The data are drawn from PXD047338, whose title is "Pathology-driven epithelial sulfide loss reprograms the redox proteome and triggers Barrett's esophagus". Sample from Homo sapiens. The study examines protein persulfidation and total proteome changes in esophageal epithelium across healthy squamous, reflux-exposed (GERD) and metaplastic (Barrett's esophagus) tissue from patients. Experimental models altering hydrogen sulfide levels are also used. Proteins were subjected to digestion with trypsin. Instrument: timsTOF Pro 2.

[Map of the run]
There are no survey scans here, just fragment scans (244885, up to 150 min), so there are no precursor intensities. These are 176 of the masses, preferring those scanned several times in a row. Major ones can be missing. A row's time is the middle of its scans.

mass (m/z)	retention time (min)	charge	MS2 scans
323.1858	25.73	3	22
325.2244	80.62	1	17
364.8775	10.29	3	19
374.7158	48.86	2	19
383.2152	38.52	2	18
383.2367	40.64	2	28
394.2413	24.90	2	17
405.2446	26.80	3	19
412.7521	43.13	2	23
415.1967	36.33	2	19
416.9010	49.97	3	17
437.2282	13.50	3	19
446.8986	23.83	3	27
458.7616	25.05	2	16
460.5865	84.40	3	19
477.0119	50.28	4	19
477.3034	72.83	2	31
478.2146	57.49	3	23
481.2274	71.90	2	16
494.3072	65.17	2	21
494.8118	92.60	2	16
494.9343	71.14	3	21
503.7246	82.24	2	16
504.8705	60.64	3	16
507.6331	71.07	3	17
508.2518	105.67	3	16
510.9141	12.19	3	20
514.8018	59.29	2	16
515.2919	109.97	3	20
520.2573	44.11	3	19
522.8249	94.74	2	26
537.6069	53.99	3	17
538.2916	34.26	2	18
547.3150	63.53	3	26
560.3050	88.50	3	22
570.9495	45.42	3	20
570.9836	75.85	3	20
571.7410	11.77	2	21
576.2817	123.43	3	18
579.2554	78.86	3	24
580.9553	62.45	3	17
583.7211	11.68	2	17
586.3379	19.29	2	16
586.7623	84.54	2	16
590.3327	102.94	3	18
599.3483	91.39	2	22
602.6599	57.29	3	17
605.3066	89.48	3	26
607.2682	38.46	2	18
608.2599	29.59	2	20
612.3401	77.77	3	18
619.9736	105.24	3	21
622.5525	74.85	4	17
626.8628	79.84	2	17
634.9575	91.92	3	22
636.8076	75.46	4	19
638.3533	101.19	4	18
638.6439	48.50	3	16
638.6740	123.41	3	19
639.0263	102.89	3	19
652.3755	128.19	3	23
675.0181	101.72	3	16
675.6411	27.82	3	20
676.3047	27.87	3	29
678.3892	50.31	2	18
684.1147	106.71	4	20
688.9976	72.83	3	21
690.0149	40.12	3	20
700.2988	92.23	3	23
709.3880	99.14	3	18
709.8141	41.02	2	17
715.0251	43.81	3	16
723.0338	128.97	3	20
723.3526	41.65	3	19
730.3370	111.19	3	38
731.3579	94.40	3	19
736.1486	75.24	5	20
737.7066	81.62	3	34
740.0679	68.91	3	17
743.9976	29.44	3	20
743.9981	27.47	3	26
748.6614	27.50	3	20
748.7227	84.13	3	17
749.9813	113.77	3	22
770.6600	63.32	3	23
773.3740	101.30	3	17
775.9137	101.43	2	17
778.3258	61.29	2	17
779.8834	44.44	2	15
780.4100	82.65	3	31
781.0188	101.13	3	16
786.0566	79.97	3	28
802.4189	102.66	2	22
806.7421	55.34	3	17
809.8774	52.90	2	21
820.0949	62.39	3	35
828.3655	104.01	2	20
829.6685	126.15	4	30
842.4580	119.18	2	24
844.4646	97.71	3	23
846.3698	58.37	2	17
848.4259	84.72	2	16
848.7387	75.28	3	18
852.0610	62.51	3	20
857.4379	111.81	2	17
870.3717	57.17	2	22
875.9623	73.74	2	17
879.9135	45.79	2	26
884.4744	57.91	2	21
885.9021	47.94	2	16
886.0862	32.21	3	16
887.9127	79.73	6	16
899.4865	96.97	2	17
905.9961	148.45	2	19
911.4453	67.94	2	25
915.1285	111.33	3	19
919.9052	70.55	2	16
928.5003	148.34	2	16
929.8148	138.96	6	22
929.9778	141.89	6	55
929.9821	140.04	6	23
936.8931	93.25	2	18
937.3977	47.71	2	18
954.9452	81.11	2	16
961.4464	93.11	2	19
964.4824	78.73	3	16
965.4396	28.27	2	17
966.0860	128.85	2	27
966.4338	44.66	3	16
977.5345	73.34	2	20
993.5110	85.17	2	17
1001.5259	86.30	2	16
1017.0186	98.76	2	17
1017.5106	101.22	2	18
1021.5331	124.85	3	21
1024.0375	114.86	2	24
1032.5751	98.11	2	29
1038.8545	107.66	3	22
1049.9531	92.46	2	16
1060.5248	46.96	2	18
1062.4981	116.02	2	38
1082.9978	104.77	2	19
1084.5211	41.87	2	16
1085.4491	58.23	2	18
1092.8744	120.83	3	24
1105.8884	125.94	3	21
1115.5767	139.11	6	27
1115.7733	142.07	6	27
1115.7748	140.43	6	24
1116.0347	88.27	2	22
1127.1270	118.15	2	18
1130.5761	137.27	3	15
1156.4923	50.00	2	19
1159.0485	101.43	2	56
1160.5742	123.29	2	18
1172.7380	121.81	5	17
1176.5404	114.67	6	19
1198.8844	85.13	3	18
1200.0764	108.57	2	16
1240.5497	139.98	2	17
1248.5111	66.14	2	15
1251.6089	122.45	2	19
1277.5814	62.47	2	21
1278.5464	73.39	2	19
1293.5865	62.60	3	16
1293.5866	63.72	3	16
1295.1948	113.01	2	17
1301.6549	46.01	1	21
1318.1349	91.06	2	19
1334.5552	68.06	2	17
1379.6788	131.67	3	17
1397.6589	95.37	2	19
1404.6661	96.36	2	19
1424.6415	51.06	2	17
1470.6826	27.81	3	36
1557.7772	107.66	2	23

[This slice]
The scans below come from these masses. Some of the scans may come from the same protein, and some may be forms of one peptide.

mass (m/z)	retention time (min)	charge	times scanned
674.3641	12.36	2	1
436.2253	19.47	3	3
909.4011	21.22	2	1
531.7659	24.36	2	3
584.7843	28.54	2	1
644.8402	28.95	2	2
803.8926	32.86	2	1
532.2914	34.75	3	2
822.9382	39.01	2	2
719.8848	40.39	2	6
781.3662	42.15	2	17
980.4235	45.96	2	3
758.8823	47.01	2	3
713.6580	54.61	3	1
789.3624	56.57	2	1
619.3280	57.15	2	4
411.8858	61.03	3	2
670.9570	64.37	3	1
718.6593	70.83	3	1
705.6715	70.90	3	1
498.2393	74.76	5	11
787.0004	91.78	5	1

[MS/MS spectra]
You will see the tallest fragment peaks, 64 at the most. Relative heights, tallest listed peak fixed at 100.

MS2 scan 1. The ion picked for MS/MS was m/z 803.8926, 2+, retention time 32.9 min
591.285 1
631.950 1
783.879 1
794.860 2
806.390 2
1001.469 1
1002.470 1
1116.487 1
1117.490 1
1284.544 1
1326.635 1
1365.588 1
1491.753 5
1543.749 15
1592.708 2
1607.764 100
Top candidate: DVRW[Oxidation]PTETDVSSAK
Assignment confidence: very weak
Not ruled out: nothing close
From: Microtubule-associated protein 4 (MAP4, P27816), if the peptide is right
Identified fragments:
m/z 1491.75: y13
m/z 1001.47: b8
m/z 1116.49: b9
m/z 1002.47: b8 isotope
m/z 1117.49: b9 isotope

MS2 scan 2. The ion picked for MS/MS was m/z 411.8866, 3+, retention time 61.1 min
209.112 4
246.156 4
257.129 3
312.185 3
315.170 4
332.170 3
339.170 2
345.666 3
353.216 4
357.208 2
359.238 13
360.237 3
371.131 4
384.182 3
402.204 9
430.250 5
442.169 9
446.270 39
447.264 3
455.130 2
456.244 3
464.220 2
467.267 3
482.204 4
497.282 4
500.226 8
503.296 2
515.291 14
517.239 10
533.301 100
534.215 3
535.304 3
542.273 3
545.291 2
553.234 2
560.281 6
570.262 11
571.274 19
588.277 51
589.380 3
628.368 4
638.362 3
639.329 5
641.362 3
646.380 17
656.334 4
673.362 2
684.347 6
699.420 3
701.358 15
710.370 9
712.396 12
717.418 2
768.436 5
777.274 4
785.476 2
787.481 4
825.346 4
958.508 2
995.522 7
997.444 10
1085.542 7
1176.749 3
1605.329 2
Top candidate: KDWSALSSLAR
Assignment confidence: very strong
Not ruled out: nothing close
From: Ladinin-1 (LAD1, O00515)
Identified fragments:
m/z 246.16: y2
m/z 359.24: y3
m/z 446.27: y4
m/z 533.30: y5
m/z 646.38: y6
m/z 717.42: y7
m/z 517.24: b4
m/z 588.28: b5
m/z 701.36: b6
m/z 515.29: y5-18
m/z 628.37: y6-18
m/z 699.42: y7-18
m/z 570.26: b5-18
m/z 560.28: a5
m/z 673.36: a6

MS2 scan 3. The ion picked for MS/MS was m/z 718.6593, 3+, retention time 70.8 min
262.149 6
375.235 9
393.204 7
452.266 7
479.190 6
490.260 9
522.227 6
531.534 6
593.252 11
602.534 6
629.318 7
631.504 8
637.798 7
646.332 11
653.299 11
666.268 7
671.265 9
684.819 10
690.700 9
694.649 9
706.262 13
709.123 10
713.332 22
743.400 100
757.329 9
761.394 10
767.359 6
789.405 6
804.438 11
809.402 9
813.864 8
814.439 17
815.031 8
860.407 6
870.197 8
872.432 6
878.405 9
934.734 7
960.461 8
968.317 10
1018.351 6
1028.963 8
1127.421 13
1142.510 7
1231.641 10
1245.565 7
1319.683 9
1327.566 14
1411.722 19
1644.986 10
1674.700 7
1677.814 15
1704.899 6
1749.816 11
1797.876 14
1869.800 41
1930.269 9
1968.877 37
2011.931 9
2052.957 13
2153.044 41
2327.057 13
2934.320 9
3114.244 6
Top candidate: GQVGGEINVEM[Oxidation]DAAPGVDLSR plus an aluminium ion in place of three protons (+23.958 Da), site not determined
Assignment confidence: strong
Not ruled out: nothing close
From: Keratin, type I cytoskeletal 17 (KRT17, Q04695) (or a close relative), a common contaminant
Identified fragments:
m/z 262.15: y2
m/z 375.24: y3
m/z 490.26: y4
m/z 743.40: y7
m/z 814.44: y8
m/z 757.33: y14^2+
m/z 813.86: y15^2+
m/z 878.41: y16^2+
m/z 1869.80: y18
m/z 1968.88: y19
m/z 629.32: y6-17

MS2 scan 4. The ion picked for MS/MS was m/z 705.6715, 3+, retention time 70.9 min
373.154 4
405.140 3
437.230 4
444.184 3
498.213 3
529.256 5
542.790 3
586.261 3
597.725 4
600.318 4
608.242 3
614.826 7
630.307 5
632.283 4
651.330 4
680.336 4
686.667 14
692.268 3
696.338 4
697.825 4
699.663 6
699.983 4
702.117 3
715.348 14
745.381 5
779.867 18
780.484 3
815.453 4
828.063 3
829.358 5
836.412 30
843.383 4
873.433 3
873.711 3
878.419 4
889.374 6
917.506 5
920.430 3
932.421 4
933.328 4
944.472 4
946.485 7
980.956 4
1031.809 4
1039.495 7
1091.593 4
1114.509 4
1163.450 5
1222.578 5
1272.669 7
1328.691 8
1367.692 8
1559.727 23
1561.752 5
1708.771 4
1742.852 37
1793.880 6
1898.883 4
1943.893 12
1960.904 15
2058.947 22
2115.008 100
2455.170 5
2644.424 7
Top candidate: GPW[Dioxidation]ALEEESLVGREPEER
Assignment confidence: weak
Not ruled out: nothing close
From: Ladinin-1 (LAD1, O00515), if the peptide is right
Identified fragments:
m/z 542.79: y9^2+
m/z 715.35: y12^2+
m/z 779.87: y13^2+
m/z 836.41: y14^2+
m/z 1742.85: y15
m/z 1960.90: y16
m/z 980.96: y16^2+
m/z 686.67: y17^3+
m/z 373.15: b3
m/z 444.18: b4
m/z 1943.89: y16-17
m/z 699.66: parent-18^3+
m/z 699.98: parent-17^3+
m/z 2115.01: parent

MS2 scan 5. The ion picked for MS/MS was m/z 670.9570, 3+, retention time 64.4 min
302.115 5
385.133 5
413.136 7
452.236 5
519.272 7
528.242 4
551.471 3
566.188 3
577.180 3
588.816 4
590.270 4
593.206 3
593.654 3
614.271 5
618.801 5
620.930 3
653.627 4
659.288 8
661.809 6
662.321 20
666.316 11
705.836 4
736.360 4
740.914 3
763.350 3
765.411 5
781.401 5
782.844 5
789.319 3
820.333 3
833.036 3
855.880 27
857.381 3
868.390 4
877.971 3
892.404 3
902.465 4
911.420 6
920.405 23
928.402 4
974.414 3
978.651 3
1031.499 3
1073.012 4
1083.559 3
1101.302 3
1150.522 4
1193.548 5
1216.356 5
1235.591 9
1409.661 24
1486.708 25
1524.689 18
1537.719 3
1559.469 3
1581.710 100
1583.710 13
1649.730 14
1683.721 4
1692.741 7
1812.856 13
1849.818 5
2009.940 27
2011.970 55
Top candidate: GNEEGDSSGFEHVFSGEVK
Assignment confidence: very strong
Not ruled out: nothing close
From: Uridylate-specific endoribonuclease (ENDOU, P21128)
Identified fragments:
m/z 519.27: y5
m/z 765.41: y7
m/z 902.47: y8
m/z 1031.50: y9
m/z 1235.59: y11
m/z 661.81: y12^2+
m/z 1409.66: y13
m/z 1524.69: y14
m/z 1581.71: y15
m/z 855.88: y16^2+
m/z 920.41: y17^2+
m/z 782.84: y15-17^2+
m/z 1692.74: y16-18

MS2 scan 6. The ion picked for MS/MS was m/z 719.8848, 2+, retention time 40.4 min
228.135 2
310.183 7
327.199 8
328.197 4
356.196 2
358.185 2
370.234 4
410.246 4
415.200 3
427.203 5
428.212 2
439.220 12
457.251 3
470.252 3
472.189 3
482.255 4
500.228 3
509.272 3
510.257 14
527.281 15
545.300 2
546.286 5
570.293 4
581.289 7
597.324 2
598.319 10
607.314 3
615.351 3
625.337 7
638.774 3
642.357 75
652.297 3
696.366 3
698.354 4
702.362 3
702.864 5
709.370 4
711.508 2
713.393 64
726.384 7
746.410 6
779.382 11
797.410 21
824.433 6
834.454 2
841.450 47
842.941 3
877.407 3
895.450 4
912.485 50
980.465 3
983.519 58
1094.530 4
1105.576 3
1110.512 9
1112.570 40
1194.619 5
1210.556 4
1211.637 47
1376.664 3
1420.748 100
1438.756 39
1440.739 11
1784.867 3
Top candidate: QVVEAAQAPIQER
Assignment confidence: very strong
Not ruled out: nothing close
From: Ladinin-1 (LAD1, O00515)
Identified fragments:
m/z 545.30: y4
m/z 642.36: y5
m/z 713.39: y6
m/z 841.45: y7
m/z 912.49: y8
m/z 983.52: y9
m/z 1112.57: y10
m/z 1211.64: y11
m/z 228.14: b2
m/z 327.20: b3
m/z 527.28: b5
m/z 598.32: b6
m/z 726.38: b7
m/z 797.41: b8
m/z 415.20: y3-17
m/z 625.34: y5-17
m/z 696.37: y6-17
m/z 824.43: y7-17
m/z 895.45: y8-17
m/z 1194.62: y11-17
m/z 597.32: y11-18^2+
m/z 439.22: b4-17
m/z 509.27: b5-18
m/z 510.26: b5-17
m/z 581.29: b6-17
m/z 1438.76: parent

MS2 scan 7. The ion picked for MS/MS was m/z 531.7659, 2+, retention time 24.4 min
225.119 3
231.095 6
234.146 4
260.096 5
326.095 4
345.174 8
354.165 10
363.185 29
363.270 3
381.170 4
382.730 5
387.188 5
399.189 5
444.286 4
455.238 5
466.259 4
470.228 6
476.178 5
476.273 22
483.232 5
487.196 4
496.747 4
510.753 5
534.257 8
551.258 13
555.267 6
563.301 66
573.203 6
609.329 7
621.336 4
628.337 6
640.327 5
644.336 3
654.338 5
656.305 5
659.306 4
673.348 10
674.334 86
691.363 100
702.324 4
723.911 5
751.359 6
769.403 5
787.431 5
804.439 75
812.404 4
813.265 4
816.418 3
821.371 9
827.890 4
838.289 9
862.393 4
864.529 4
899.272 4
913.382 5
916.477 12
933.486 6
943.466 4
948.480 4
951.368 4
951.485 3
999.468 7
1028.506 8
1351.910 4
Top candidate: EEIQSISEK
Assignment confidence: very strong
Not ruled out: nothing close
From: Uridylate-specific endoribonuclease (ENDOU, P21128)
Identified fragments:
m/z 363.19: y3
m/z 476.27: y4
m/z 563.30: y5
m/z 691.36: y6
m/z 804.44: y7
m/z 933.49: y8
m/z 345.17: y3-18
m/z 673.35: y6-18
m/z 674.33: y6-17
m/z 787.43: y7-17
m/z 916.48: y8-17
m/z 354.17: b3-18
m/z 231.10: a2

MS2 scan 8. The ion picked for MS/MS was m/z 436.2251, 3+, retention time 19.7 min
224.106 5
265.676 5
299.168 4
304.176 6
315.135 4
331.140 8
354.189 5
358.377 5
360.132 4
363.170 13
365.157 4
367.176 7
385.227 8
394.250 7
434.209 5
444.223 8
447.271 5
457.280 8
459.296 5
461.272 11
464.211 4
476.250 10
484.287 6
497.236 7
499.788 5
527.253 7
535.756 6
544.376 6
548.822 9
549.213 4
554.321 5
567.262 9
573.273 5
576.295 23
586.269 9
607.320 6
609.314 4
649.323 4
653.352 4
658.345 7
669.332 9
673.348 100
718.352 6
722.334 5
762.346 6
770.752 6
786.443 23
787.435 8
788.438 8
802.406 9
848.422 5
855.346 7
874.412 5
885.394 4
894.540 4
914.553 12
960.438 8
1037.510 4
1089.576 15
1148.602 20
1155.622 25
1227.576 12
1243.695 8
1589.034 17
Top candidate: SASM[Oxidation]KLPDNTVK
Assignment confidence: very strong
Not ruled out: nothing close
From: Ladinin-1 (LAD1, O00515)
Identified fragments:
m/z 461.27: y4
m/z 576.30: y5
m/z 673.35: y6
m/z 786.44: y7
m/z 1148.60: y10
m/z 960.44: b9
m/z 363.17: internal SM[Oxidation]K
m/z 434.21: internal ASM[Oxidation]K
m/z 476.25: internal SM[Oxidation]KL

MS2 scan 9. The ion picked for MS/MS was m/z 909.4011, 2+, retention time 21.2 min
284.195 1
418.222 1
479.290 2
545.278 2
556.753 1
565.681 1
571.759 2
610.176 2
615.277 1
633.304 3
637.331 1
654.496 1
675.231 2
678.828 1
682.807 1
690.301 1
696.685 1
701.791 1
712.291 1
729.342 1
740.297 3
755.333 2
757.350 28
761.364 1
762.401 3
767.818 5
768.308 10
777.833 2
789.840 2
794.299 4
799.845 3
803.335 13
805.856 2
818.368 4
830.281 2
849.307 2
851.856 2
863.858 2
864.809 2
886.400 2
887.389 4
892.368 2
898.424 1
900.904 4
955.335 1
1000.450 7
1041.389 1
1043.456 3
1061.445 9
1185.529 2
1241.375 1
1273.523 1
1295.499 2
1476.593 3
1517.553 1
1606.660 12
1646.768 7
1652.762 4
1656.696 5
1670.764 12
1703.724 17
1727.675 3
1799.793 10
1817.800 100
Top candidate: LVAGEM[Dioxidation]GQNEPDQGGQR
Assignment confidence: strong
Not ruled out: nothing close
From: 3-hydroxyacyl-CoA dehydrogenase type-2 (HSD17B10, Q99714)
Identified fragments:
m/z 545.28: y5
m/z 757.35: y7
m/z 886.40: y8
m/z 1000.45: y9
m/z 1185.53: y11
m/z 767.82: y14^2+
m/z 803.34: y15^2+
m/z 284.20: b3
m/z 690.30: b7
m/z 818.37: b8
m/z 1061.45: b10
m/z 1273.52: b12
m/z 615.28: b6-18
m/z 1043.46: b10-18
m/z 900.90: parent-17^2+
m/z 1817.80: parent

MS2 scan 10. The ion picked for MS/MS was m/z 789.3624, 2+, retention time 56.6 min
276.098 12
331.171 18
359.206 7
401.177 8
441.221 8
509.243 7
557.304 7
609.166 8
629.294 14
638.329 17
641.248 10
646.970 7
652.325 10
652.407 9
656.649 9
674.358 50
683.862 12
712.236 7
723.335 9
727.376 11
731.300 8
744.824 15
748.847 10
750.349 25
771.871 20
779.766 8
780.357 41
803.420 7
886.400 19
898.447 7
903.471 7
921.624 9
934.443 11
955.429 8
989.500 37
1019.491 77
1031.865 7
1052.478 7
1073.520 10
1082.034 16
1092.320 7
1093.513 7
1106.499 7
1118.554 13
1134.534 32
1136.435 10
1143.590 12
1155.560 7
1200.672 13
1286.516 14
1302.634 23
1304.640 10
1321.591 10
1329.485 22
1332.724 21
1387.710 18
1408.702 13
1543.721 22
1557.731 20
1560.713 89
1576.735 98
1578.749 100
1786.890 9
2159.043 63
Top candidate: QM[Oxidation]PSESLDPAFSPR
Assignment confidence: strong
Not ruled out: nothing close
From: BRISC complex subunit Abraxas 2 (ABRAXAS2, Q15018)
Identified fragments:
m/z 359.21: y3
m/z 674.36: y6
m/z 989.50: y9
m/z 1118.55: y10
m/z 1302.63: y12
m/z 276.10: b2
m/z 780.36: parent-18^2+

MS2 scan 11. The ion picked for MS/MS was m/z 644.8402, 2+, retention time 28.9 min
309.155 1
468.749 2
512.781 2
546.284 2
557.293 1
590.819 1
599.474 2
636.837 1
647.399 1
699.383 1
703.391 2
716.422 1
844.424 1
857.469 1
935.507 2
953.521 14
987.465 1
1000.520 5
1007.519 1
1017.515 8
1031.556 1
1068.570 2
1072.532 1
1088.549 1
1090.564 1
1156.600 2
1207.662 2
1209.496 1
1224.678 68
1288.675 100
Top candidate: SLAPGM[Oxidation]ALGSGRR
Assignment confidence: strong
Not ruled out: nothing close
From: Ladinin-1 (LAD1, O00515)
Identified fragments:
m/z 716.42: y7
m/z 1017.52: y10
m/z 1088.55: y11
m/z 699.38: y7-17
m/z 953.52: y10-64
m/z 1288.68: parent

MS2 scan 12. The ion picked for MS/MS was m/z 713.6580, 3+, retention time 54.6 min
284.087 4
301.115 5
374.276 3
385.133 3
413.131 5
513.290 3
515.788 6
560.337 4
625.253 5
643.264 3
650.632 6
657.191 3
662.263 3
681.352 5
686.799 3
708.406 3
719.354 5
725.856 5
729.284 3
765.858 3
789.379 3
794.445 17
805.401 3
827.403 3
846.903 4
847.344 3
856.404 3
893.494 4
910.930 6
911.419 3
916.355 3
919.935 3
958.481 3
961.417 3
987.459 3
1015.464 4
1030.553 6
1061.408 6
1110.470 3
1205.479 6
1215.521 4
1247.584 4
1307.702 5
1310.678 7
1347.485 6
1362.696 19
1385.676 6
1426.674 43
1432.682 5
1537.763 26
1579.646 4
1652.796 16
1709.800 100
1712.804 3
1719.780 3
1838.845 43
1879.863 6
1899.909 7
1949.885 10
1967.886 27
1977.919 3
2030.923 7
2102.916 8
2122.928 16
Relative to scan 5, the neutral mass is about 128.10 Da heavier. Moved by the same mass, divided by the ion's charge: that scan's y7 to 893.49 (y8 here), y8 to 1030.55 (y9 here), y12^2+ to 725.86 (y13^2+ here), y13 to 1537.76 (y14 here), y14 to 1652.80 (y15 here).
Top candidate: GNEEGDSSGFEHVFSGEVKK
Assignment confidence: very strong
Not ruled out: nothing close
From: Uridylate-specific endoribonuclease (ENDOU, P21128)
Identified fragments:
m/z 374.28: y3
m/z 560.34: y5
m/z 794.45: y7
m/z 893.49: y8
m/z 1030.55: y9
m/z 515.79: y9^2+
m/z 725.86: y13^2+
m/z 1537.76: y14
m/z 1652.80: y15
m/z 1709.80: y16
m/z 1838.85: y17
m/z 919.94: y17^2+
m/z 1967.89: y18
m/z 301.12: b3
m/z 1579.65: b15
m/z 846.90: y16-17^2+
m/z 910.93: y17-18^2+
m/z 911.42: y17-17^2+
m/z 1949.89: y18-18
m/z 284.09: b3-17
m/z 413.13: b4-17

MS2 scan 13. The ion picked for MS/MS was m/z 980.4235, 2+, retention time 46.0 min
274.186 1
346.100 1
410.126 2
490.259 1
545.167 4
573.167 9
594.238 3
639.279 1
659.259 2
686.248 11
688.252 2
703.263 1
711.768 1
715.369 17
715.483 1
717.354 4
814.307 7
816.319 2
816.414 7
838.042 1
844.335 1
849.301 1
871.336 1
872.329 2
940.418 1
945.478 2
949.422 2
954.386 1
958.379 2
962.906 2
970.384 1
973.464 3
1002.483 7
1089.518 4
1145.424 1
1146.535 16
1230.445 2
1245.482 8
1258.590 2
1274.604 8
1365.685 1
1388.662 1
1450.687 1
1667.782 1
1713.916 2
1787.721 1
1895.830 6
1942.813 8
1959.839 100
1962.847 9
Top candidate: M[Oxidation]M[Oxidation]DYLQGSGETPQTDVR
Assignment confidence: very strong
Not ruled out: nothing close
From: Neutral alpha-glucosidase AB (GANAB, Q14697)
Identified fragments:
m/z 274.19: y2
m/z 490.26: y4
m/z 715.37: y6
m/z 816.41: y7
m/z 945.48: y8
m/z 1002.48: y9
m/z 1089.52: y10
m/z 1146.54: y11
m/z 1274.60: y12
m/z 573.17: b4
m/z 686.25: b5
m/z 814.31: b6
m/z 871.34: b7
m/z 958.38: b8
m/z 1245.48: b11
m/z 1959.84: parent

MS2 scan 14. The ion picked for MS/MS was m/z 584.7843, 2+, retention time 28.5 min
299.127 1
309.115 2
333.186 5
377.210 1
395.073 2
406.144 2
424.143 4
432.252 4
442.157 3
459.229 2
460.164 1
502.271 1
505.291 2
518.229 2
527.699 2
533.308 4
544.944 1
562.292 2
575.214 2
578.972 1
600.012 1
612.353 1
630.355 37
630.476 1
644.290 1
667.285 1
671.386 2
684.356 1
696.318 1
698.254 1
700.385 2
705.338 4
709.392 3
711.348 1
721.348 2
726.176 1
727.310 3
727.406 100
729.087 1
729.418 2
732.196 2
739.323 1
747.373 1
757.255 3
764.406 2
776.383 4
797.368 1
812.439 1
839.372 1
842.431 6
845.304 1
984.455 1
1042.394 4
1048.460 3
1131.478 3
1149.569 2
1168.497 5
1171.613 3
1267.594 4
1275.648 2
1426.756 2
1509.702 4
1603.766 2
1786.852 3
Top candidate: [Gln->pyro-Glu]-QGASDPPTVASR
Assignment confidence: very strong
Not ruled out: nothing close
From: Ladinin-1 (LAD1, O00515)
Identified fragments:
m/z 333.19: y3
m/z 432.25: y4
m/z 533.31: y5
m/z 630.36: y6
m/z 727.41: y7
m/z 842.43: y8
m/z 442.16: b5
m/z 709.39: y7-18
m/z 309.12: b4-18
m/z 424.14: b5-18

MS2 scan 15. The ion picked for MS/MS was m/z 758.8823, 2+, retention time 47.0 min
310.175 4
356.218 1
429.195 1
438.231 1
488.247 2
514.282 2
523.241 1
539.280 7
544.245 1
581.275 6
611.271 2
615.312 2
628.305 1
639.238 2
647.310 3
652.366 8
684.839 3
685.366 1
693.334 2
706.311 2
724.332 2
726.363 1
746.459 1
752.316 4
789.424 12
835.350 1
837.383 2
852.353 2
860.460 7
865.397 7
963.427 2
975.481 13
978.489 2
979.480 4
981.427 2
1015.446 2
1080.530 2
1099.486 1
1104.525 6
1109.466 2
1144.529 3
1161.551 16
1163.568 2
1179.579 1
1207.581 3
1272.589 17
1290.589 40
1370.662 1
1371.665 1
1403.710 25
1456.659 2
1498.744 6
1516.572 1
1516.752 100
Top candidate: LLEGEDAHLTQYK
Assignment confidence: very strong
Not ruled out: nothing close
From: Keratin, type I cytoskeletal 17 (KRT17, Q04695) (or a close relative), a common contaminant
Identified fragments:
m/z 310.18: y2
m/z 438.23: y3
m/z 539.28: y4
m/z 652.37: y5
m/z 789.42: y6
m/z 860.46: y7
m/z 975.48: y8
m/z 488.25: y8^2+
m/z 1104.53: y9
m/z 1161.55: y10
m/z 581.28: y10^2+
m/z 1290.59: y11
m/z 356.22: b3
m/z 865.40: b8
m/z 978.49: b9
m/z 1207.58: b11
m/z 1370.66: b12
m/z 1144.53: y10-17
m/z 1272.59: y11-18
m/z 693.33: y12-18^2+
m/z 1516.75: parent
m/z 429.20: internal LEGE
m/z 1371.67: b12 isotope

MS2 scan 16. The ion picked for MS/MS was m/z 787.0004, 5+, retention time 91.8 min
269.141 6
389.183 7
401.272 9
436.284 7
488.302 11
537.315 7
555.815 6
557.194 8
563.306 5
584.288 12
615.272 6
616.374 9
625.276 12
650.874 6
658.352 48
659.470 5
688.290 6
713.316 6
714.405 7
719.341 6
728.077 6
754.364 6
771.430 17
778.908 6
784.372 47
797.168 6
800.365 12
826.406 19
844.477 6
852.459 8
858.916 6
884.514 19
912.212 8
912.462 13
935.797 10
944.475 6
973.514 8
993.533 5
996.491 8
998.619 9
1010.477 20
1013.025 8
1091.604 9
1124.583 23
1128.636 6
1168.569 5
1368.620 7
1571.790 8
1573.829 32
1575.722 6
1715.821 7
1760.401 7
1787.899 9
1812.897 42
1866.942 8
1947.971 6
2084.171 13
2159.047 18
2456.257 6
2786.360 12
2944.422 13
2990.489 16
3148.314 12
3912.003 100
Top candidate: QASASERLPSVEEAEVPKPLPPASKDEDEDIQSILR
Assignment confidence: weak
Not ruled out: nothing close
From: Ladinin-1 (LAD1, O00515), if the peptide is right
Identified fragments:
m/z 616.37: y5
m/z 844.48: y7
m/z 973.51: y8
m/z 1715.82: y15
m/z 1812.90: y16
m/z 1124.58: y20^2+
m/z 935.80: y25^3+
m/z 713.32: b7-17
m/z 826.41: b8-17
m/z 1010.48: b10-17
m/z 719.34: b14-18^2+
m/z 784.37: b15-17^2+
m/z 436.28: internal PKPL

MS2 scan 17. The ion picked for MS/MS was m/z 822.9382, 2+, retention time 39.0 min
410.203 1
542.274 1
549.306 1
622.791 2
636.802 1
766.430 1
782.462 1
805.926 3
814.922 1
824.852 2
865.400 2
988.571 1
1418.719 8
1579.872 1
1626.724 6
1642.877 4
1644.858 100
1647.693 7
Compared with scan 15, the neutral mass is about 128.11 Da heavier. Recurring here: that scan's b8. Moved by the same mass: that scan's y7 to 988.57 (y8 here), y11 to 1418.72 (y12 here).
Top candidate: LLEGEDAHLTQYKK
Assignment confidence: strong
Not ruled out: nothing close
From: Keratin, type I cytoskeletal 17 (KRT17, Q04695) (or a close relative), a common contaminant
Identified fragments:
m/z 988.57: y8
m/z 1418.72: y12
m/z 542.27: b5
m/z 865.40: b8
m/z 549.31: y4-17
m/z 636.80: y11-17^2+
m/z 1644.86: parent

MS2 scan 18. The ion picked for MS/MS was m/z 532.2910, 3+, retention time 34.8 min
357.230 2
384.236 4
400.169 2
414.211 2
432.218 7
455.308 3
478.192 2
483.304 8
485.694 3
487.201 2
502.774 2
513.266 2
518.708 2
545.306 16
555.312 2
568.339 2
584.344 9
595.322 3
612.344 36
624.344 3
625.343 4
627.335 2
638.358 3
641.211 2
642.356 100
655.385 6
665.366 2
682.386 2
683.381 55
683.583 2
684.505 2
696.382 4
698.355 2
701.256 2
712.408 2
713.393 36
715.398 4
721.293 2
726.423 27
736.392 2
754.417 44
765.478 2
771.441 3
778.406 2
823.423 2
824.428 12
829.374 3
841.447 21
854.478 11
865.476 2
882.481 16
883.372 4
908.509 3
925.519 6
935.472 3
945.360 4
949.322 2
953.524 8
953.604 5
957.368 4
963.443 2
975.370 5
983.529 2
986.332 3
Relative to scan 6, this peptide measures about 156.10 Da heavier. The peaks in common include that scan's y4, y5, y6, y7 and y9. Moved by the same mass: that scan's b2 to 384.24 (b3 here), b3 to 483.30 (b4 here), b5 to 683.38 (b6 here), b6 to 754.42 (b7 here), b7 to 882.48 (b8 here).
Top candidate: RQVVEAAQAPIQER
Assignment confidence: very strong
Not ruled out: nothing close
From: Ladinin-1 (LAD1, O00515)
Identified fragments:
m/z 432.22: y3
m/z 545.31: y4
m/z 642.36: y5
m/z 713.39: y6
m/z 841.45: y7
m/z 983.53: y9
m/z 384.24: b3
m/z 483.30: b4
m/z 612.34: b5
m/z 683.38: b6
m/z 754.42: b7
m/z 882.48: b8
m/z 953.52: b9
m/z 414.21: y3-18
m/z 624.34: y5-18
m/z 824.43: y7-17
m/z 595.32: b5-17
m/z 665.37: b6-18
m/z 455.31: a4
m/z 655.39: a6
m/z 726.42: a7
m/z 854.48: a8
m/z 925.52: a9

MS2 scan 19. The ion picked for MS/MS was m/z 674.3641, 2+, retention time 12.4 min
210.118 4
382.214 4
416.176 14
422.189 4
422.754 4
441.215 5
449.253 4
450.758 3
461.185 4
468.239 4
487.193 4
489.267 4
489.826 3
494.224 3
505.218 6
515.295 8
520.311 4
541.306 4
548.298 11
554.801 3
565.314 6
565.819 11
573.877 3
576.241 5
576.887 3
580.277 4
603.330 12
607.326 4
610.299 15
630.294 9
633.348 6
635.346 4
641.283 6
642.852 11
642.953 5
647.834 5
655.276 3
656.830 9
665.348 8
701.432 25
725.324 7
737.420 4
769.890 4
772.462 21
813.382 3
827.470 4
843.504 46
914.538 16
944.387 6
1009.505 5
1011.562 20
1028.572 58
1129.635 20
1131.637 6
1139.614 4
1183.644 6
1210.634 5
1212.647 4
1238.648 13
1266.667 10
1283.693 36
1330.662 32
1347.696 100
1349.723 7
Top candidate: M[Oxidation]ATNAAAQNAIKK
Assignment confidence: strong
Not ruled out: nothing close
From: Talin-1 (TLN1, Q9Y490)
Identified fragments:
m/z 701.43: y6
m/z 772.46: y7
m/z 843.50: y8
m/z 914.54: y9
m/z 1028.57: y10
m/z 1129.64: y11
m/z 565.31: y11^2+
m/z 576.24: b6
m/z 449.25: y9-17^2+
m/z 1011.56: y10-17
m/z 1183.64: y12-17
m/z 487.19: b5-18
m/z 1009.51: b11-64
m/z 665.35: parent-18^2+
m/z 1347.70: parent

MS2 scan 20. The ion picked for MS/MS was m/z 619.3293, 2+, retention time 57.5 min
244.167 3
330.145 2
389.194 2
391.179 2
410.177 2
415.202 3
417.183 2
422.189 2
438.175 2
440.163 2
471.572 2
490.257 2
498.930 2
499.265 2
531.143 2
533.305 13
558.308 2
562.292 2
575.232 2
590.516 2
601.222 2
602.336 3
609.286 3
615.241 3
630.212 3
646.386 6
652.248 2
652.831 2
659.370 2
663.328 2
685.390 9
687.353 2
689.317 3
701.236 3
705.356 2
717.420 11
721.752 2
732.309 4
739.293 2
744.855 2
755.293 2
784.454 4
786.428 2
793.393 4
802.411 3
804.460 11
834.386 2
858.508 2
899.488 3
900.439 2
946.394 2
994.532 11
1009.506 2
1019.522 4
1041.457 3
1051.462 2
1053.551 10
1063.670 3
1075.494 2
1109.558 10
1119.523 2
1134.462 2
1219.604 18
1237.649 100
Compared with scan 2, the neutral mass is about 4.01 Da heavier. Recurring here: scan 2's y5, y6 and y7. Shifted by that mass: scan 2's b6 to 705.36.
Top candidate: KDW[Trp->Kynurenin]SALSSLAR
Assignment confidence: strong
Not ruled out: nothing close
From: Ladinin-1 (LAD1, O00515)
Identified fragments:
m/z 533.31: y5
m/z 646.39: y6
m/z 717.42: y7
m/z 804.46: y8
m/z 994.53: y9
m/z 1109.56: y10
m/z 705.36: b6
m/z 417.18: b3-17
m/z 687.35: b6-18
m/z 1237.65: parent

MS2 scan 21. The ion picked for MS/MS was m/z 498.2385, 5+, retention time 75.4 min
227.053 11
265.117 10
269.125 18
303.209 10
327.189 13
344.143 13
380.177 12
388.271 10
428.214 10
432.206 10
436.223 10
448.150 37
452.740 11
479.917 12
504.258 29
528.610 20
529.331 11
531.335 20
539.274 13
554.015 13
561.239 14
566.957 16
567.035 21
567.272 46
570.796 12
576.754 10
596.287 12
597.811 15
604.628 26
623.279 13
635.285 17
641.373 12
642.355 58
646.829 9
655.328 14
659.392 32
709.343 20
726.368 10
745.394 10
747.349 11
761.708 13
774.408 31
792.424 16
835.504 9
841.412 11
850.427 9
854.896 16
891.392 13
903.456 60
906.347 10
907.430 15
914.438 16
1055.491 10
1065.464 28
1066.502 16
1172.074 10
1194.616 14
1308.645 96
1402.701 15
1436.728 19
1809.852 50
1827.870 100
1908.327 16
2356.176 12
Top candidate: no reliable match

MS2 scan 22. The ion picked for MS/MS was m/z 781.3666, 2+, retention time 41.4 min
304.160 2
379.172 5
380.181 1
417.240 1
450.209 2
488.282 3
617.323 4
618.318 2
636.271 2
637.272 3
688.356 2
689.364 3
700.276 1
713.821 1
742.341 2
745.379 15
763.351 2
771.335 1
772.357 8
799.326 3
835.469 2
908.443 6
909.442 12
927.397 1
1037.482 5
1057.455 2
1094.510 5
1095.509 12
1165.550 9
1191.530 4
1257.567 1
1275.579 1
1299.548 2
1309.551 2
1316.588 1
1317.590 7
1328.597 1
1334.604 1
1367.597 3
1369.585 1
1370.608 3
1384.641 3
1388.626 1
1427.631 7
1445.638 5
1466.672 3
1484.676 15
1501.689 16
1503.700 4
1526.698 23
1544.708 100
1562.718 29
Top candidate: unassigned

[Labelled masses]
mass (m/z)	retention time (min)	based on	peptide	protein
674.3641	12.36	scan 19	M[Oxidation]ATNAAAQNAIKK	TLN1
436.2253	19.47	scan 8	SASM[Oxidation]KLPDNTVK	LAD1
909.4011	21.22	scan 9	LVAGEM[Dioxidation]GQNEPDQGGQR	HSD17B10
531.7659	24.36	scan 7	EEIQSISEK	ENDOU
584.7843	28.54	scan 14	[Gln->pyro-Glu]-QGASDPPTVASR	LAD1
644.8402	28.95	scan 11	SLAPGM[Oxidation]ALGSGRR	LAD1
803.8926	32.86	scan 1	DVRW[Oxidation]PTETDVSSAK (only a guess)	MAP4, if the peptide is right
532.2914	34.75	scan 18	RQVVEAAQAPIQER	LAD1
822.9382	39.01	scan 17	LLEGEDAHLTQYKK	KRT17 (or a close relative), a contaminant
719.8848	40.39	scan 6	QVVEAAQAPIQER	LAD1
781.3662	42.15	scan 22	not assigned	-
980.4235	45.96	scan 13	M[Oxidation]M[Oxidation]DYLQGSGETPQTDVR	GANAB
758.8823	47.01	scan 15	LLEGEDAHLTQYK	KRT17 (or a close relative), a contaminant
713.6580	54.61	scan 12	GNEEGDSSGFEHVFSGEVKK	ENDOU
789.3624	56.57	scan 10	QM[Oxidation]PSESLDPAFSPR	ABRAXAS2
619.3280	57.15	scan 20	KDW[Trp->Kynurenin]SALSSLAR	LAD1
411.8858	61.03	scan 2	KDWSALSSLAR	LAD1
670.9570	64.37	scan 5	GNEEGDSSGFEHVFSGEVK	ENDOU
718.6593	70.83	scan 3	GQVGGEINVEM[Oxidation]DAAPGVDLSR with an aluminium ion in place of three protons (+23.958 Da); the site is not settled	KRT17 (or a close relative), a contaminant
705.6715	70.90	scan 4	GPW[Dioxidation]ALEEESLVGREPEER (only a guess)	LAD1, if the peptide is right
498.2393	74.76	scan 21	not assigned	-
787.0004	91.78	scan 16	QASASERLPSVEEAEVPKPLPPASKDEDEDIQSILR (uncertain)	LAD1, if the peptide is right

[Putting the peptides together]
- Scans 2, 6, 8, 11, 14, 18 and 20: 6 peptides of Ladinin-1 (LAD1, O00515). These scans cover residues 6-16, 99-112, 242-254, 324-335 and 392-403 of its 517 residues. Scans 4 and 16 may belong here too.
- Scans 3, 15 and 17: 3 peptides of Keratin, type I cytoskeletal 17 (KRT17, Q04695), a common contaminant. These scans cover residues 231-251 and 387-400 of its 432 residues.
- Scans 5, 7 and 12: 3 peptides of Uridylate-specific endoribonuclease (ENDOU, P21128). These scans cover residues 139-147 and 274-293 of its 410 residues.